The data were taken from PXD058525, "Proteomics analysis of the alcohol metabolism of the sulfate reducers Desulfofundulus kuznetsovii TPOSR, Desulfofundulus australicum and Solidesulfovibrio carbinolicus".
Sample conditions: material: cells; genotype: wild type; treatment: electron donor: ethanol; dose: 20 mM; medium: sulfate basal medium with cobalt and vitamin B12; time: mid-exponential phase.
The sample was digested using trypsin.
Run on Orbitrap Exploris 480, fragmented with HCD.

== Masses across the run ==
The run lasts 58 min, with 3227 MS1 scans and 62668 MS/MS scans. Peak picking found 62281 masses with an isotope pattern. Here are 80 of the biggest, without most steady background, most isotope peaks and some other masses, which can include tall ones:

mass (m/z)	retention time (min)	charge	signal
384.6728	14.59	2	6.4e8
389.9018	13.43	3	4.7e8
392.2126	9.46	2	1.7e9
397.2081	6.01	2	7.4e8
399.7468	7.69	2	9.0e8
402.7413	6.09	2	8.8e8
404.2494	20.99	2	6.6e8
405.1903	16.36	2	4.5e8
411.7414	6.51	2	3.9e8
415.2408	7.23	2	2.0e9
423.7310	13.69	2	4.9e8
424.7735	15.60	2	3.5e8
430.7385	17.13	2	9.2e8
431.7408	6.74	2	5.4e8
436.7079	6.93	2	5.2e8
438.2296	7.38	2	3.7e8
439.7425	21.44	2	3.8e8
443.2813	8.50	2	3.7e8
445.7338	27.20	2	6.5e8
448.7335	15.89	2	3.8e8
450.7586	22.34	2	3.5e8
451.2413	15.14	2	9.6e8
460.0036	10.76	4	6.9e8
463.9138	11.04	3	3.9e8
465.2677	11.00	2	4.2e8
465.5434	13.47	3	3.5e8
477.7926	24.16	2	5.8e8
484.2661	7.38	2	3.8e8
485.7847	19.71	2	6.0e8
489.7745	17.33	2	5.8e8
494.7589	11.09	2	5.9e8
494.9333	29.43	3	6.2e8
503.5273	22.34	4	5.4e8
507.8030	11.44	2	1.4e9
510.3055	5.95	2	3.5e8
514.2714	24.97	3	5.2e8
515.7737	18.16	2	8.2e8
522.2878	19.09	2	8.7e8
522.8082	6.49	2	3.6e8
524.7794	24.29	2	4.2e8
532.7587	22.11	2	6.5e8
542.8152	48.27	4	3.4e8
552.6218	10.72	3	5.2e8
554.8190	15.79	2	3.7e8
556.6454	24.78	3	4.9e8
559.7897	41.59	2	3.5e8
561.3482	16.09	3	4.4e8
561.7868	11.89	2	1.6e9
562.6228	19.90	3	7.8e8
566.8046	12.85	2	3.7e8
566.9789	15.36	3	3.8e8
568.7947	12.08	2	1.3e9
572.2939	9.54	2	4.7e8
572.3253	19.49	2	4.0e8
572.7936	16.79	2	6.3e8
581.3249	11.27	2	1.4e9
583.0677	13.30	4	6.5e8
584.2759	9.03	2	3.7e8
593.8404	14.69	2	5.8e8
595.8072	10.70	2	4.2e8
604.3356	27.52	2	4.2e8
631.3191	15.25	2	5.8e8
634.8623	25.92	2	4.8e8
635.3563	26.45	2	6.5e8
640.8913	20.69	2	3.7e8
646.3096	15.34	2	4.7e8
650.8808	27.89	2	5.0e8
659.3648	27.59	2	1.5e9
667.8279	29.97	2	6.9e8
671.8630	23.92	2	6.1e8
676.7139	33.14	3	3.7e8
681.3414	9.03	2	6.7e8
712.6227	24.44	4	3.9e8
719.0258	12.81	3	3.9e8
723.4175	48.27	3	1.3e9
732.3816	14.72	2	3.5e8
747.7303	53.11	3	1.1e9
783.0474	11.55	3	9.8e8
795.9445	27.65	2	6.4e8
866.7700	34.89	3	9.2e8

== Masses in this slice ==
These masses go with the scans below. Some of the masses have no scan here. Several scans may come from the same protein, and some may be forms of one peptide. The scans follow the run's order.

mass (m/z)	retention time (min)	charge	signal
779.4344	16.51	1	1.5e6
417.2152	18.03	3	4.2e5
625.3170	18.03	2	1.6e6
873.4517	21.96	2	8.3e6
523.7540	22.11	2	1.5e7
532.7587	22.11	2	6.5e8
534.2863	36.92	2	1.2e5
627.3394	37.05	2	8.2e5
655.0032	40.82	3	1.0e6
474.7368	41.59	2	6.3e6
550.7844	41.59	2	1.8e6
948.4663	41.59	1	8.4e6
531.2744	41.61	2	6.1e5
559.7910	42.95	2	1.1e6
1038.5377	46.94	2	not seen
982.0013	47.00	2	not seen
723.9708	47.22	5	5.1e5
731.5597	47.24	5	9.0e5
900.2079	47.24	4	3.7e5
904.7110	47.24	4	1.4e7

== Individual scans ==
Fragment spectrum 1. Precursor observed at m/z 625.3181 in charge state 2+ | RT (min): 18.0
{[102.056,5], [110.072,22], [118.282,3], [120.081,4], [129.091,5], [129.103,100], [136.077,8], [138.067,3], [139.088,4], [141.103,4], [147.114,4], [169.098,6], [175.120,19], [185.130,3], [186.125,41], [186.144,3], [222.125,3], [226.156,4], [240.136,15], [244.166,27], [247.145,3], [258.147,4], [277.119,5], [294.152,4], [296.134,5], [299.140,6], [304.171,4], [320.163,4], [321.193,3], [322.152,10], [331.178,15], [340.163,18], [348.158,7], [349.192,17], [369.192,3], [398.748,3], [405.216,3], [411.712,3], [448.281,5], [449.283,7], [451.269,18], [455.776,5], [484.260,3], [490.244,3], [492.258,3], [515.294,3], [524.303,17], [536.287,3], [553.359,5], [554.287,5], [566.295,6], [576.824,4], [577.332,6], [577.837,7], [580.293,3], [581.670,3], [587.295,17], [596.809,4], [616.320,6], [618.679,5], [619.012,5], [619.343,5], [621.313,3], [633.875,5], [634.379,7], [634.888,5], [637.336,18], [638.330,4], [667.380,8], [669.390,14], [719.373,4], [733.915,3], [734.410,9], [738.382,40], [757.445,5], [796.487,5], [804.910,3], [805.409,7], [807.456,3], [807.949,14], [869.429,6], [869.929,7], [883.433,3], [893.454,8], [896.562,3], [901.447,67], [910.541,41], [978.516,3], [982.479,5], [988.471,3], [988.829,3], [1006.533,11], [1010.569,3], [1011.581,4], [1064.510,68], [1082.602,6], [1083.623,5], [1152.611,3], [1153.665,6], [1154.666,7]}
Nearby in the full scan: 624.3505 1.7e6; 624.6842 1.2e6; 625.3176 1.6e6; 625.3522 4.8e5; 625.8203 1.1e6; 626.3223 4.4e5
Peak assignments:
| m/z | ion |
|---|---|
| 136.077 | immonium Y |
| 169.098 | b2-NH3+ |
| 175.120 | y1+ |
| 186.125 | b2+ |
| 321.193 | a3+ |
| 331.178 | b3-H2O+ |
| 349.192 | b3+ |
| 451.269 | y3+ |
| 566.295 | y4+ |
| 596.809 | y9++ |
| 637.336 | y5+ |
| 738.382 | y6+ |
| 883.433 | y7-H2O+ |
| 901.447 | y7+ |
| 1064.510 | y8+ |
Assignment: GKYYTADYLR, probability 0.99

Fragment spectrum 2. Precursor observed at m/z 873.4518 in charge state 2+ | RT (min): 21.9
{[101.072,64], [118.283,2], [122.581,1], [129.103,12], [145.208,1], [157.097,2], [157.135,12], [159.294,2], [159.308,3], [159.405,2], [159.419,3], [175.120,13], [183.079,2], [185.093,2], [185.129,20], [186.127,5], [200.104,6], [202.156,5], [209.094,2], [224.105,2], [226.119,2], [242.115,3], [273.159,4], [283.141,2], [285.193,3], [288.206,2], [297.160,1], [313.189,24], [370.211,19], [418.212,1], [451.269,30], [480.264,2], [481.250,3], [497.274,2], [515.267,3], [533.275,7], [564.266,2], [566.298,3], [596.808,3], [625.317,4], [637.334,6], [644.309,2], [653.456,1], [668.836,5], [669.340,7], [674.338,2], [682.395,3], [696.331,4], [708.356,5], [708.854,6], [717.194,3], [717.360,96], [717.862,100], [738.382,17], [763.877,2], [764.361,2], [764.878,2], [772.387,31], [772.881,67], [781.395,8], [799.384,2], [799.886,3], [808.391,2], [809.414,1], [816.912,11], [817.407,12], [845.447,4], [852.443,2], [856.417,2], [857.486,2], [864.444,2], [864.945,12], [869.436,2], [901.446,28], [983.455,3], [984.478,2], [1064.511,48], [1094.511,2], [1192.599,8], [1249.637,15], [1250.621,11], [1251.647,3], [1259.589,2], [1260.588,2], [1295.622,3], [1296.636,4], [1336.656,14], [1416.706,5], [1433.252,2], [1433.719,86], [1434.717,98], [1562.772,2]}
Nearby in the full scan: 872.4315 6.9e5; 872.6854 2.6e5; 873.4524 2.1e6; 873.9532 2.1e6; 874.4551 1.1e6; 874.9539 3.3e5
Compared with scan 1, this peptide measures about 496.27 Da heavier. The peaks in common include scan 1's y1+, y3+, y4+, y5+, y6+, y7+, y8+ and y9++. Shifted by that mass: scan 1's b2+ to 682.395 (b7+ here), b3+ to 845.447 (b8+ here).
Peak assignments:
| m/z | ion |
|---|---|
| 101.072 | immonium Q |
| 157.097 | internal PS-CO |
| 157.135 | a2+ |
| 175.120 | y1+ |
| 185.093 | internal PS |
| 185.129 | b2+ |
| 200.104 | internal AQ |
| 224.105 | internal PSG-H2O |
| 226.119 | internal QP |
| 242.115 | internal PSG |
| 273.159 | internal SGK |
| 285.193 | a3+ |
| 288.206 | y2+ |
| 297.160 | internal AQP |
| 313.189 | b3+ |
| 370.211 | internal PSGK |
| 451.269 | y3+ |
| 497.274 | b5+ |
| 533.275 | internal PSGKY |
| 566.298 | y4+ |
| 596.808 | y9++ |
| 625.317 | y10++ |
| 637.334 | y5+ |
| 668.836 | y11++ |
| 669.340 | y11++ isotope |
| 682.395 | b7+ |
| 708.356 | y12-H2O++ |
| 708.854 | y12-NH3++ |
| 717.360 | y12++ |
| 717.862 | y12++ isotope |
| 738.382 | y6+ |
| 772.387 | y13-H2O++ |
| 772.881 | y13-NH3++ |
| 781.395 | y13++ |
| 808.391 | y14-NH3++ |
| 816.912 | y14++ |
| 817.407 | y14++ isotope |
| 845.447 | b8+ |
| 864.444 | prec-H2O++ |
| 864.945 | prec-NH3++ |
| 901.446 | y7+ |
| 1064.511 | y8+ |
| 1192.599 | y9+ |
| 1249.637 | y10+ |
| 1295.622 | b12+ |
| 1336.656 | y11+ |
| 1416.706 | y12-NH3+ |
| 1433.719 | y12+ |
| 1434.717 | y12+ isotope |
Assignment: LAQPSGKYYTADYLR, probability 0.99

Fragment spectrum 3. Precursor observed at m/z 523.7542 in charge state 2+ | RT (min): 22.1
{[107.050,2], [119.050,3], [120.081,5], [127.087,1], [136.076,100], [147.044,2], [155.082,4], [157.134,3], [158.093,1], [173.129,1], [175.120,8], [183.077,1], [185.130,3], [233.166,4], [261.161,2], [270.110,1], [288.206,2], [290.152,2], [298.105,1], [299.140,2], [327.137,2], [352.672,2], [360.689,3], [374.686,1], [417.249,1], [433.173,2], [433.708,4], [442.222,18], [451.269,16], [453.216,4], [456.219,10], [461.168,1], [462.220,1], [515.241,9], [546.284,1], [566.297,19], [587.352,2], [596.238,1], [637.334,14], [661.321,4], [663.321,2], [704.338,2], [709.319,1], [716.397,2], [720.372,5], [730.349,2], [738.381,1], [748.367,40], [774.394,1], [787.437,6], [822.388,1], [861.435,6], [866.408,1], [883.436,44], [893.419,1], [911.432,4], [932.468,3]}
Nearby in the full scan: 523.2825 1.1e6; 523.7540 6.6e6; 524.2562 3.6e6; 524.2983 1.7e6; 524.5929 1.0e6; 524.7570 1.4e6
Against scan 1, the neutral mass is about 203.13 Da lighter. Recurring here: scan 1's y1+, y3+, y4+ and y5+.
Peak assignments:
| m/z | ion |
|---|---|
| 127.087 | internal T[-18.0106]A-CO |
| 136.076 | immonium Y |
| 155.082 | internal T[-18.0106]A |
| 158.093 | y1-NH3+ |
| 175.120 | y1+ |
| 270.110 | internal T[-18.0106]AD |
| 288.206 | y2+ |
| 299.140 | a2+ |
| 327.137 | b2+ |
| 360.689 | y6++ |
| 433.173 | internal YT[-18.0106]AD |
| 433.708 | y7-NH3++ |
| 442.222 | y7++ |
| 451.269 | y3+ |
| 515.241 | prec-NH3++ |
| 566.297 | y4+ |
| 596.238 | b5+ |
| 637.334 | y5+ |
| 720.372 | y6+ |
| 866.408 | y7-NH3+ |
| 883.436 | y7+ |
Assignment: YYT[-18.0106]ADYLR, probability 0.90

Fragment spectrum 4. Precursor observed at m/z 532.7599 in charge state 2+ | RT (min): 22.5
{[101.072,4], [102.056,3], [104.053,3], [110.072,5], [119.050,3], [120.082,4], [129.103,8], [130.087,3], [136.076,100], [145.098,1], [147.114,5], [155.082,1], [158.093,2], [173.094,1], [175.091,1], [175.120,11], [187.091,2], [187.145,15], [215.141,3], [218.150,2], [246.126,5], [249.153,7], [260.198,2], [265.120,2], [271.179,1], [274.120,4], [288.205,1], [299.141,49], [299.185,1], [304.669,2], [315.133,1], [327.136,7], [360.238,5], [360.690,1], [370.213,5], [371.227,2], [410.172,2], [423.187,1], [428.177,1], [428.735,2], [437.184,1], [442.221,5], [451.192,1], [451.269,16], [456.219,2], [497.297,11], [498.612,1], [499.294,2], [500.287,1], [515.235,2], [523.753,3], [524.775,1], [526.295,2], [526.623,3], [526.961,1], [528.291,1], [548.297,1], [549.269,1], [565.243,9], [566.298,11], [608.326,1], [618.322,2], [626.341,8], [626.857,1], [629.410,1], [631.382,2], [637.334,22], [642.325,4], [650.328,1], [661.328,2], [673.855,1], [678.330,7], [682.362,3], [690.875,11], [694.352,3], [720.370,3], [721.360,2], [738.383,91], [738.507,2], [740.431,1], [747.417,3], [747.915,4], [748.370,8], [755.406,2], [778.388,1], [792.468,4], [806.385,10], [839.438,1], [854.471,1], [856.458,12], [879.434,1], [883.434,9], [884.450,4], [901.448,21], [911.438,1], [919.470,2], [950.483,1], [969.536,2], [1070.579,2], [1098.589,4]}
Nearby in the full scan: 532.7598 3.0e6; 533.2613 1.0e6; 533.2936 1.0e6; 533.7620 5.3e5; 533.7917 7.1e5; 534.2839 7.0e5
Compared with scan 3, this peptide measures about 18.01 Da heavier. Recurring here: scan 3's b2+, y1+, y2+, y3+, y4+ and y5+. Shifted by that mass: that scan's y6+ to 738.383, y7+ to 901.448.
Peak assignments:
| m/z | ion |
|---|---|
| 136.076 | immonium Y |
| 145.098 | internal TA-CO |
| 155.082 | internal TA-H2O |
| 158.093 | y1-NH3+ |
| 173.094 | internal TA |
| 175.120 | y1+ |
| 265.120 | internal YT |
| 271.179 | y2-NH3+ |
| 288.205 | y2+ |
| 299.141 | a2+ |
| 327.136 | b2+ |
| 360.690 | y6-H2O++ |
| 410.172 | b3-H2O+ |
| 442.221 | y7-H2O++ |
| 451.269 | y3+ |
| 523.753 | prec-H2O++ |
| 549.269 | y4-NH3+ |
| 566.298 | y4+ |
| 637.334 | y5+ |
| 720.370 | y6-H2O+ |
| 721.360 | y6-NH3+ |
| 738.383 | y6+ |
| 883.434 | y7-H2O+ |
| 901.448 | y7+ |
Assignment: YYTADYLR, probability 0.99

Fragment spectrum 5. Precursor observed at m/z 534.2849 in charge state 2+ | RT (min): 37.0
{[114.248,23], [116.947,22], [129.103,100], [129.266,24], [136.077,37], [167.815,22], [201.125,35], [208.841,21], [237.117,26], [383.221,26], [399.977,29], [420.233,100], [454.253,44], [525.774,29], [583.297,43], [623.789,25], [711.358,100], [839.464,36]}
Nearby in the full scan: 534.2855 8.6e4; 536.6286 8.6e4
Peak assignments:
| m/z | ion |
|---|---|
| 201.125 | a2+ |
| 383.221 | y3+ |
| 420.233 | y7++ |
| 454.253 | y4+ |
| 525.774 | prec-NH3++ |
| 583.297 | y5+ |
| 711.358 | y6+ |
| 839.464 | y7+ |
Assignment: DIKQEAAHR, probability 0.99

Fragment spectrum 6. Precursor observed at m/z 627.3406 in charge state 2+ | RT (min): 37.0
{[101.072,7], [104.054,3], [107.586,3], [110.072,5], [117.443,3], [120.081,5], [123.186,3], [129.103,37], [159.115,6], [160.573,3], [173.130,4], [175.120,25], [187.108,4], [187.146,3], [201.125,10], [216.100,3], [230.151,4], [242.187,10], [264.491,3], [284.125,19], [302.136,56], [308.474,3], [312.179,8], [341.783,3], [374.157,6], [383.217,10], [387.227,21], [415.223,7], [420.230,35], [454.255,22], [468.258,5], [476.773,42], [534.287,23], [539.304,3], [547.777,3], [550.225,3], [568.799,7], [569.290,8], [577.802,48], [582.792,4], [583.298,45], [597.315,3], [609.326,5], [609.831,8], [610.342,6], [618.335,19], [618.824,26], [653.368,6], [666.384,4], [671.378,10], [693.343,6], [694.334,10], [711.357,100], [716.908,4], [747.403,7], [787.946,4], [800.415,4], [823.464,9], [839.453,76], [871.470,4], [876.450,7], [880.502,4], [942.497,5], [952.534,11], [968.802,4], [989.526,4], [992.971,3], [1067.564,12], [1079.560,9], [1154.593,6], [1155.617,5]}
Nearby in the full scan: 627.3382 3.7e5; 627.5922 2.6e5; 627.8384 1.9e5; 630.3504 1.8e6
Against scan 5, the neutral mass is about 186.11 Da heavier. Shared peaks include scan 5's y3+, y4+, y5+, y6+, y7+ and y7++.
Peak assignments:
| m/z | ion |
|---|---|
| 101.072 | immonium Q |
| 110.072 | immonium H |
| 159.115 | a2+ |
| 175.120 | y1+ |
| 187.108 | b2+ |
| 242.187 | internal IK |
| 284.125 | b3-H2O+ |
| 302.136 | b3+ |
| 312.179 | y2+ |
| 383.217 | y3+ |
| 387.227 | a4+ |
| 415.223 | b4+ |
| 420.230 | y7++ |
| 454.255 | y4+ |
| 468.258 | y8-NH3++ |
| 476.773 | y8++ |
| 534.287 | y9++ |
| 568.799 | y10-H2O++ |
| 569.290 | y10-NH3++ |
| 577.802 | y10++ |
| 583.298 | y5+ |
| 618.335 | prec-H2O++ |
| 618.824 | prec-NH3++ |
| 653.368 | b6-H2O+ |
| 671.378 | b6+ |
| 693.343 | y6-H2O+ |
| 694.334 | y6-NH3+ |
| 711.357 | y6+ |
| 800.415 | b7+ |
| 839.453 | y7+ |
| 942.497 | b9+ |
| 952.534 | y8+ |
| 1067.564 | y9+ |
| 1079.560 | b10+ |
| 1154.593 | y10+ |
Assignment: VSDIKQEAAHR, probability 0.99

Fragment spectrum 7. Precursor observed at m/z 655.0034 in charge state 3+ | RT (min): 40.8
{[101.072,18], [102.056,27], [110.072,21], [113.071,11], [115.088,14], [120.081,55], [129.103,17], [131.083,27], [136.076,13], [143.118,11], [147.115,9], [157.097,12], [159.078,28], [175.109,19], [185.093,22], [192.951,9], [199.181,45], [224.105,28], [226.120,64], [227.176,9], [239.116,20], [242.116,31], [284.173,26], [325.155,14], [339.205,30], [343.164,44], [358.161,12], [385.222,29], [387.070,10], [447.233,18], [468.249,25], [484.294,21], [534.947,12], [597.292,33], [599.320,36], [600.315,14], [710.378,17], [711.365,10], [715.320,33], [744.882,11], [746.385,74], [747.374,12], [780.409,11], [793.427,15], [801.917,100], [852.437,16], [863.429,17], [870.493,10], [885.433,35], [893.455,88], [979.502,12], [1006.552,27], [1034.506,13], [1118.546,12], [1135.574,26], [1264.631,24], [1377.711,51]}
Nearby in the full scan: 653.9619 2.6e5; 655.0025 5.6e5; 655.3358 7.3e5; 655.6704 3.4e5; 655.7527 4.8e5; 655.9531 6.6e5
Peak assignments:
| m/z | ion |
|---|---|
| 101.072 | immonium Q |
| 102.056 | immonium E |
| 110.072 | immonium H |
| 120.081 | immonium F |
| 129.103 | y1-H2O+ |
| 131.083 | a2+ |
| 147.115 | y1+ |
| 159.078 | b2+ |
| 226.120 | internal PQ |
| 239.116 | internal TH |
| 242.116 | b3-H2O+ |
| 284.173 | y2+ |
| 339.205 | internal PQL |
| 343.164 | b4-H2O+ |
| 385.222 | y3+ |
| 447.233 | y7++ |
| 468.249 | internal PQLE |
| 484.294 | y4+ |
| 597.292 | internal PQLEE |
| 599.320 | y5+ |
| 710.378 | internal PQLEEI |
| 744.882 | y12-NH3++ |
| 746.385 | y6+ |
| 801.917 | y13++ |
| 852.437 | y14++ |
| 893.455 | y7+ |
| 1006.552 | y8+ |
| 1118.546 | y9-NH3+ |
| 1135.574 | y9+ |
| 1264.631 | y10+ |
| 1377.711 | y11+ |
Assignment: GTTTPQLEEIFFDVTHK, probability 0.99

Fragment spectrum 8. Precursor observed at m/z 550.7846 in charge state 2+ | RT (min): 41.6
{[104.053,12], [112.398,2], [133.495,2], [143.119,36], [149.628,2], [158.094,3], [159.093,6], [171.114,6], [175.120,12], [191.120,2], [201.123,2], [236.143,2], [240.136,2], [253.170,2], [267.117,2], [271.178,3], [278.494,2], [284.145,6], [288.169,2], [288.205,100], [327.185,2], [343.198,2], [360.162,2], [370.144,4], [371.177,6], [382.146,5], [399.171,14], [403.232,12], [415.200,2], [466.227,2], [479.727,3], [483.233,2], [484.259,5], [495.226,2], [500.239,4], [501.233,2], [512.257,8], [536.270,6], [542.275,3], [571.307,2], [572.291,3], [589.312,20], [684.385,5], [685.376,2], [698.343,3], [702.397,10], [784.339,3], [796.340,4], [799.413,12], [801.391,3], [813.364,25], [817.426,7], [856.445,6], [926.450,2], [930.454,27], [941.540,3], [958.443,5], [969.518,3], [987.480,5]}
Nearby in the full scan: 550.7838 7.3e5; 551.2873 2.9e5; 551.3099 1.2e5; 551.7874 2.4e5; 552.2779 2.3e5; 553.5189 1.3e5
Peak assignments: none made
Assignment: not identified

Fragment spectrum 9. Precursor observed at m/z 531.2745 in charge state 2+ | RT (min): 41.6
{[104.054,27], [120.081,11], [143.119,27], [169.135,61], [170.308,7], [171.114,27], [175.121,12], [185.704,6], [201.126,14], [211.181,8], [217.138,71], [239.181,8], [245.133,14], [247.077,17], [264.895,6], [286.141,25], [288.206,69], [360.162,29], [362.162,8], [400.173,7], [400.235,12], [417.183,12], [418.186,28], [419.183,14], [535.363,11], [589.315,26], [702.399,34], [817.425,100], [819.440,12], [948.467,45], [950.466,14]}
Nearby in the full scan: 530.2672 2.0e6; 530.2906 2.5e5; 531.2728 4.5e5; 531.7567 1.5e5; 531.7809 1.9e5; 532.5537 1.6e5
Peak assignments:
| m/z | ion |
|---|---|
| 104.054 | immonium M |
| 175.121 | y1+ |
| 217.138 | a2+ |
| 245.133 | b2+ |
| 247.077 | internal MD |
| 288.206 | y2+ |
| 360.162 | b3+ |
| 589.315 | y4+ |
| 702.399 | y5+ |
| 817.425 | y6+ |
| 948.467 | y7+ |
Assignment: IMDIWDLR, probability 0.90

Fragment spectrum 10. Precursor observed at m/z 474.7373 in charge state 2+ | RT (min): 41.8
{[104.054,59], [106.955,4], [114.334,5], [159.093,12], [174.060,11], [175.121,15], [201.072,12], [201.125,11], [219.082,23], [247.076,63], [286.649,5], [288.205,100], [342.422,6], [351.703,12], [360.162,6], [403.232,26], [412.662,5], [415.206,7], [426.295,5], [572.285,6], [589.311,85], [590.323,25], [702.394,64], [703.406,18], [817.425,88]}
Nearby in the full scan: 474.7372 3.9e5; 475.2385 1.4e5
Against scan 9, this peptide measures about 113.07 Da lighter. The peaks in common include scan 9's y1+, y2+, y4+, y5+ and y6+.
Peak assignments:
| m/z | ion |
|---|---|
| 104.054 | immonium M |
| 159.093 | immonium W |
| 175.121 | y1+ |
| 219.082 | a2+ |
| 247.076 | b2+ |
| 286.649 | y4-NH3++ |
| 288.205 | y2+ |
| 351.703 | y5++ |
| 360.162 | b3+ |
| 403.232 | y3+ |
| 572.285 | y4-NH3+ |
| 589.311 | y4+ |
| 702.394 | y5+ |
| 817.425 | y6+ |
Assignment: MDIWDLR, probability 0.99

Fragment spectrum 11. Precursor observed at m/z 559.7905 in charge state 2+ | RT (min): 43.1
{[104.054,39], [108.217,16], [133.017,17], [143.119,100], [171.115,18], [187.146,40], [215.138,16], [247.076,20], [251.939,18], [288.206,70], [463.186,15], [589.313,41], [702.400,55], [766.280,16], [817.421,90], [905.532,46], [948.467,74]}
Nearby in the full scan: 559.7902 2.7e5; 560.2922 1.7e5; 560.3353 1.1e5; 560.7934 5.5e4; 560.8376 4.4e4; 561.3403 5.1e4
Compared with scan 9, this peptide measures about 57.03 Da heavier. Recurring here: scan 9's y2+, y4+, y5+, y6+ and y7+.
Peak assignments:
| m/z | ion |
|---|---|
| 104.054 | immonium M |
| 143.119 | a2+ |
| 171.115 | b2+ |
| 247.076 | internal MD |
| 288.206 | y2+ |
| 589.313 | y4+ |
| 702.400 | y5+ |
| 817.421 | y6+ |
| 948.467 | y7+ |
Assignment: GIMDIWDLR, probability 0.99

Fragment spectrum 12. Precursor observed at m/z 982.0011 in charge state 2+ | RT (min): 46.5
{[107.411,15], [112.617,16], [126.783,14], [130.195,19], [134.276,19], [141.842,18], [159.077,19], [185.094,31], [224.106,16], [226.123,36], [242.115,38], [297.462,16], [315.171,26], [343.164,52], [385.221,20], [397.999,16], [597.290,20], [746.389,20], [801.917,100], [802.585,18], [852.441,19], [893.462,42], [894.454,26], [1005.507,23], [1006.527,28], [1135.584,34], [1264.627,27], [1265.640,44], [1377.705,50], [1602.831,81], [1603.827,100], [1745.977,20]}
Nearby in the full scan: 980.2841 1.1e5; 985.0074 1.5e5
Same neutral mass as scan 7, in a different charge state, but 6 min later. Shared peaks include scan 7's y3+, y6+, y7+, y9+, y10+, y11+, y13++ and y14++.
Peak assignments:
| m/z | ion |
|---|---|
| 159.077 | b2+ |
| 242.115 | b3-H2O+ |
| 343.164 | b4-H2O+ |
| 385.221 | y3+ |
| 597.290 | internal PQLEE |
| 746.389 | y6+ |
| 801.917 | y13++ |
| 852.441 | y14++ |
| 893.462 | y7+ |
| 894.454 | y15-NH3++ |
| 1135.584 | y9+ |
| 1264.627 | y10+ |
| 1377.705 | y11+ |
| 1602.831 | y13+ |
| 1603.827 | y13+ isotope |
Assignment: GTTTPQLEEIFFDVTHK, probability 0.99

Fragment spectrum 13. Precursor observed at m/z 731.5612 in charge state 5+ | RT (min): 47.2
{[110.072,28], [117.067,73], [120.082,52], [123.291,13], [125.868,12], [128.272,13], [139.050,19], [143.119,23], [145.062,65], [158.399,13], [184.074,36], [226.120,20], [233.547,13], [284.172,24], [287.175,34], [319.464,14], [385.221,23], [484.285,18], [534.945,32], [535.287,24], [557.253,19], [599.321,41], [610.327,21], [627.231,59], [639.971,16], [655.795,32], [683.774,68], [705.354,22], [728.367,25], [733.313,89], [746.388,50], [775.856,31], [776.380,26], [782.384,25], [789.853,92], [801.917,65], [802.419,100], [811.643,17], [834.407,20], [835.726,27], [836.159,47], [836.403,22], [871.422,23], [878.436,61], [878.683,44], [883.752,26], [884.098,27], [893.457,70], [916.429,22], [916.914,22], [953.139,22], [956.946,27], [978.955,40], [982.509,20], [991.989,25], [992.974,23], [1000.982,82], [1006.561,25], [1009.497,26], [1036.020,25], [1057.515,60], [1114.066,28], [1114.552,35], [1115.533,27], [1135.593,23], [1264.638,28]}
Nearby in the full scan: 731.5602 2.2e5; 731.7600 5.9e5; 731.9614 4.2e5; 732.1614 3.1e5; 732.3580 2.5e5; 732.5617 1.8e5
Peak assignments:
| m/z | ion |
|---|---|
| 110.072 | immonium H |
| 117.067 | a2+ |
| 120.082 | immonium F |
| 145.062 | b2+ |
| 184.074 | b3-H2O+ |
| 226.120 | internal PQ |
| 284.172 | y2+ |
| 385.221 | y3+ |
| 484.285 | y4+ |
| 534.945 | y13+++ |
| 599.321 | y5+ |
| 627.231 | b13++ |
| 683.774 | b14++ |
| 728.367 | y6-H2O+ |
| 733.313 | b15++ |
| 746.388 | y6+ |
| 789.853 | b16++ |
| 801.917 | y13++ |
| 802.419 | y13++ isotope |
| 893.457 | y7+ |
| 916.429 | b19-H2O++ |
| 916.914 | b19-NH3++ |
| 1006.561 | y8+ |
| 1135.593 | y9+ |
| 1264.638 | y10+ |
Assignment: GSGLTNMHGSTGDIVLLGTTTPQLEEIFFDVTHK plus a calcium ion in place of two protons (+37.947 Da), site not determined, probability 0.40; else anything else, probability 0.60

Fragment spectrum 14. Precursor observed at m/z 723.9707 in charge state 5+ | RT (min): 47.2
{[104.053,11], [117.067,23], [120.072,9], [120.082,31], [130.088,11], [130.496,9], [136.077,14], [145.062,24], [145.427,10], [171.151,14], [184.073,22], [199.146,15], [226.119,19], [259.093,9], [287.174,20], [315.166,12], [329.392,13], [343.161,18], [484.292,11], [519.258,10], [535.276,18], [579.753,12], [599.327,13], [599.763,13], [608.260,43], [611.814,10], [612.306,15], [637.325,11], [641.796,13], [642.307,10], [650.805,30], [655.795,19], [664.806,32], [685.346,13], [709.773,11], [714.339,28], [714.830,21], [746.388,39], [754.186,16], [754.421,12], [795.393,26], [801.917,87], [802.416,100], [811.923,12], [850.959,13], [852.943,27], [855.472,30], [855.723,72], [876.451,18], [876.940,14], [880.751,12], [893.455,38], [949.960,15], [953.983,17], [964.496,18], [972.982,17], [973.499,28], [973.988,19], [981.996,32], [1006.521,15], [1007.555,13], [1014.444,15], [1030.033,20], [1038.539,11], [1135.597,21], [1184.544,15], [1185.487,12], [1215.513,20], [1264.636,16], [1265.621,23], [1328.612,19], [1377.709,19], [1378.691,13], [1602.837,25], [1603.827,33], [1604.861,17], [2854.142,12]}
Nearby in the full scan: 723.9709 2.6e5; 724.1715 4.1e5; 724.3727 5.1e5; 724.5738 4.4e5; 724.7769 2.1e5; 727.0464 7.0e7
Against scan 7, this peptide measures about 1652.83 Da heavier. The peaks in common include scan 7's y4+, y5+, y6+, y7+, y9+, y10+, y11+ and y13++.
Peak assignments:
| m/z | ion |
|---|---|
| 104.053 | immonium M |
| 117.067 | a2+ |
| 120.082 | immonium F |
| 130.088 | y1-NH3+ |
| 145.062 | b2+ |
| 184.073 | b3-H2O+ |
| 226.119 | internal PQ |
| 259.093 | internal EE |
| 287.174 | a4+ |
| 315.166 | b4+ |
| 484.292 | y4+ |
| 599.327 | y5+ |
| 608.260 | b13++ |
| 655.795 | b14-H2O++ |
| 664.806 | b14++ |
| 714.339 | b15++ |
| 746.388 | y6+ |
| 801.917 | y13++ |
| 802.416 | y13++ isotope |
| 893.455 | y7+ |
| 972.982 | y17-H2O++ |
| 973.499 | y17-NH3++ |
| 981.996 | y17++ |
| 1006.521 | y8+ |
| 1030.033 | y18-NH3++ |
| 1038.539 | y18++ |
| 1135.597 | y9+ |
| 1215.513 | b13+ |
| 1264.636 | y10+ |
| 1328.612 | b14+ |
| 1377.709 | y11+ |
| 1602.837 | y13+ |
| 1603.827 | y13+ isotope |
Assignment: GSGLTNMHGSTGDIVLLGTTTPQLEEIFFDVTHK, probability 0.90

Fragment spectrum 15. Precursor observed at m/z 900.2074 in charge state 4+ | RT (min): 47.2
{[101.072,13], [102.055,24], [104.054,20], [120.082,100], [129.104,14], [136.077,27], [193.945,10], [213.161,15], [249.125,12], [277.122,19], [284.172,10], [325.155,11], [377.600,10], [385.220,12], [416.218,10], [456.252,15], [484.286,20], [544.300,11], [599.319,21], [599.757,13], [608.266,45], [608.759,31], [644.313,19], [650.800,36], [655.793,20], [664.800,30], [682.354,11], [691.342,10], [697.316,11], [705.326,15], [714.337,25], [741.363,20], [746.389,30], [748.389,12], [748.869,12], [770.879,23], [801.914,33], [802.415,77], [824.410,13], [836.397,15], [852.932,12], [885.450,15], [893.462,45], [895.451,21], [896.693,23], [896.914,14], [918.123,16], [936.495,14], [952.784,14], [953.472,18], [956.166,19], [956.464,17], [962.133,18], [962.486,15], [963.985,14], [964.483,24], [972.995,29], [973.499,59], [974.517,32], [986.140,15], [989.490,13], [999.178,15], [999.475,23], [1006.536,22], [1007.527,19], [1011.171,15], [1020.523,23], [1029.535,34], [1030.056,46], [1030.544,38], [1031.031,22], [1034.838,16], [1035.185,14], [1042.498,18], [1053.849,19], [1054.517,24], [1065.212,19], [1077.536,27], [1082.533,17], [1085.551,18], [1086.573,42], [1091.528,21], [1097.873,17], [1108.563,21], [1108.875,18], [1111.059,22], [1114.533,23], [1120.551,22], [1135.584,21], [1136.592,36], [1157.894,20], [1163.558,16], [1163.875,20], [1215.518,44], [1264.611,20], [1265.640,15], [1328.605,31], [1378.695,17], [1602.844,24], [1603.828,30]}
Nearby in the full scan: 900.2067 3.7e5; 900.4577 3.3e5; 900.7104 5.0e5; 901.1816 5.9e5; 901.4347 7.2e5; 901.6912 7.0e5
Peak assignments:
| m/z | ion |
|---|---|
| 101.072 | immonium Q |
| 102.055 | immonium E |
| 104.054 | immonium M |
| 120.082 | immonium F |
| 129.104 | y1-H2O+ |
| 284.172 | y2+ |
| 385.220 | y3+ |
| 416.218 | b5+ |
| 484.286 | y4+ |
| 599.319 | y5+ |
| 599.757 | b13-NH3++ |
| 608.266 | b13++ |
| 655.793 | b14-H2O++ |
| 664.800 | b14++ |
| 705.326 | b15-H2O++ |
| 714.337 | b15++ |
| 746.389 | y6+ |
| 770.879 | b16++ |
| 801.914 | y13++ |
| 893.462 | y7+ |
| 963.985 | y17-H2O++ |
| 964.483 | y17-NH3++ |
| 972.995 | y17++ |
| 973.499 | y17++ isotope |
| 989.490 | b21-H2O++ |
| 1006.536 | y8+ |
| 1020.523 | y18-H2O++ |
| 1029.535 | y18++ |
| 1111.059 | b23++ |
| 1135.584 | y9+ |
| 1215.518 | b13+ |
| 1264.611 | y10+ |
| 1328.605 | b14+ |
| 1602.844 | y13+ |
Assignment: GSGLTNMHGSTGDIVLLGT[-18.0106]TTPQLEEIFFDVTHK, probability 0.30; else GSGLTNMHGSTGDIVLLGTT[-18.0106]TPQLEEIFFDVTHK, probability 0.30; else GSGLTNMHGSTGDIVLLGTTT[-18.0106]PQLEEIFFDVTHK, probability 0.30
These differ only in where the modification sits.

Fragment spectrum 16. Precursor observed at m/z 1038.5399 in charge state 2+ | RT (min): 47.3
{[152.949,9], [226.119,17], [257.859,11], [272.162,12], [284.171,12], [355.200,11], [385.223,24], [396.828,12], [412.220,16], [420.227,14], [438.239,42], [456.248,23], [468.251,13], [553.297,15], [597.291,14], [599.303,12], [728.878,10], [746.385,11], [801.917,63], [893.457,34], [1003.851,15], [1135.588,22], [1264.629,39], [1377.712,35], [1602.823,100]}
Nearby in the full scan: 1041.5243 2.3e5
Compared with scan 7, this peptide measures about 113.08 Da heavier. Recurring here: scan 7's y2+, y3+, y6+, y7+, y9+, y10+, y11+ and y13++. Moved by the same mass: that scan's b2+ to 272.162 (b3+ here).
Peak assignments:
| m/z | ion |
|---|---|
| 226.119 | internal PQ |
| 272.162 | b3+ |
| 284.171 | y2+ |
| 355.200 | b4-H2O+ |
| 385.223 | y3+ |
| 456.248 | b5-H2O+ |
| 468.251 | internal PQLE |
| 553.297 | b6-H2O+ |
| 597.291 | internal PQLEE |
| 746.385 | y6+ |
| 801.917 | y13++ |
| 893.457 | y7+ |
| 1135.588 | y9+ |
| 1264.629 | y10+ |
| 1377.712 | y11+ |
| 1602.823 | y13+ |
Assignment: LGTTTPQLEEIFFDVTHK, probability 0.99

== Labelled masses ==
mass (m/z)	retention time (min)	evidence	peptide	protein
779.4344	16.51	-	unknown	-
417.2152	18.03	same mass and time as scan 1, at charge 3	GKYYTADYLR	dsrA
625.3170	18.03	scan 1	GKYYTADYLR	dsrA
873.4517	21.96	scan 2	LAQPSGKYYTADYLR	dsrA
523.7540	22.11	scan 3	YYT[-18.0106]ADYLR	dsrA
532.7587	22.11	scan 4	YYTADYLR	dsrA
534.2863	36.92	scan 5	DIKQEAAHR	dsrA
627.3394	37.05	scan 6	VSDIKQEAAHR	dsrA
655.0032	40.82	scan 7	GTTTPQLEEIFFDVTHK	dsrA
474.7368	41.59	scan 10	MDIWDLR	dsrA
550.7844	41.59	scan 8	unknown	-
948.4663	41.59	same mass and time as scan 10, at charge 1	MDIWDLR	dsrA
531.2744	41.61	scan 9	IMDIWDLR	dsrA
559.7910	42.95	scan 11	GIMDIWDLR	dsrA
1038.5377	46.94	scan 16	LGTTTPQLEEIFFDVTHK	dsrA
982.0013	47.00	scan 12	GTTTPQLEEIFFDVTHK	dsrA
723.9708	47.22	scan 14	GSGLTNMHGSTGDIVLLGTTTPQLEEIFFDVTHK	dsrA
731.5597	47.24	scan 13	GSGLTNMHGSTGDIVLLGTTTPQLEEIFFDVTHK with a calcium ion in place of two protons (+37.947 Da); the site is not settled (only a guess)	dsrA, if the peptide is right
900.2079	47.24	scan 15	GSGLTNMHGSTGDIVLLGT[-18.0106]TTPQLEEIFFDVTHK (site uncertain)	dsrA
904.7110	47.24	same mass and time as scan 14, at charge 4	GSGLTNMHGSTGDIVLLGTTTPQLEEIFFDVTHK	dsrA

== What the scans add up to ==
- Scans 1, 2, 3, 4, 5, 6, 7, 9, 10, 11, 12, 14, 15 and 16: 11 peptides of Dissimilatory-type sulfite reductase subunit alpha (dsrA, A0A4P6I528, Solidesulfovibrio carbinolicus). These scans cover residues 21-31 and 102-159 of its 437 residues. Scan 13 may belong here too.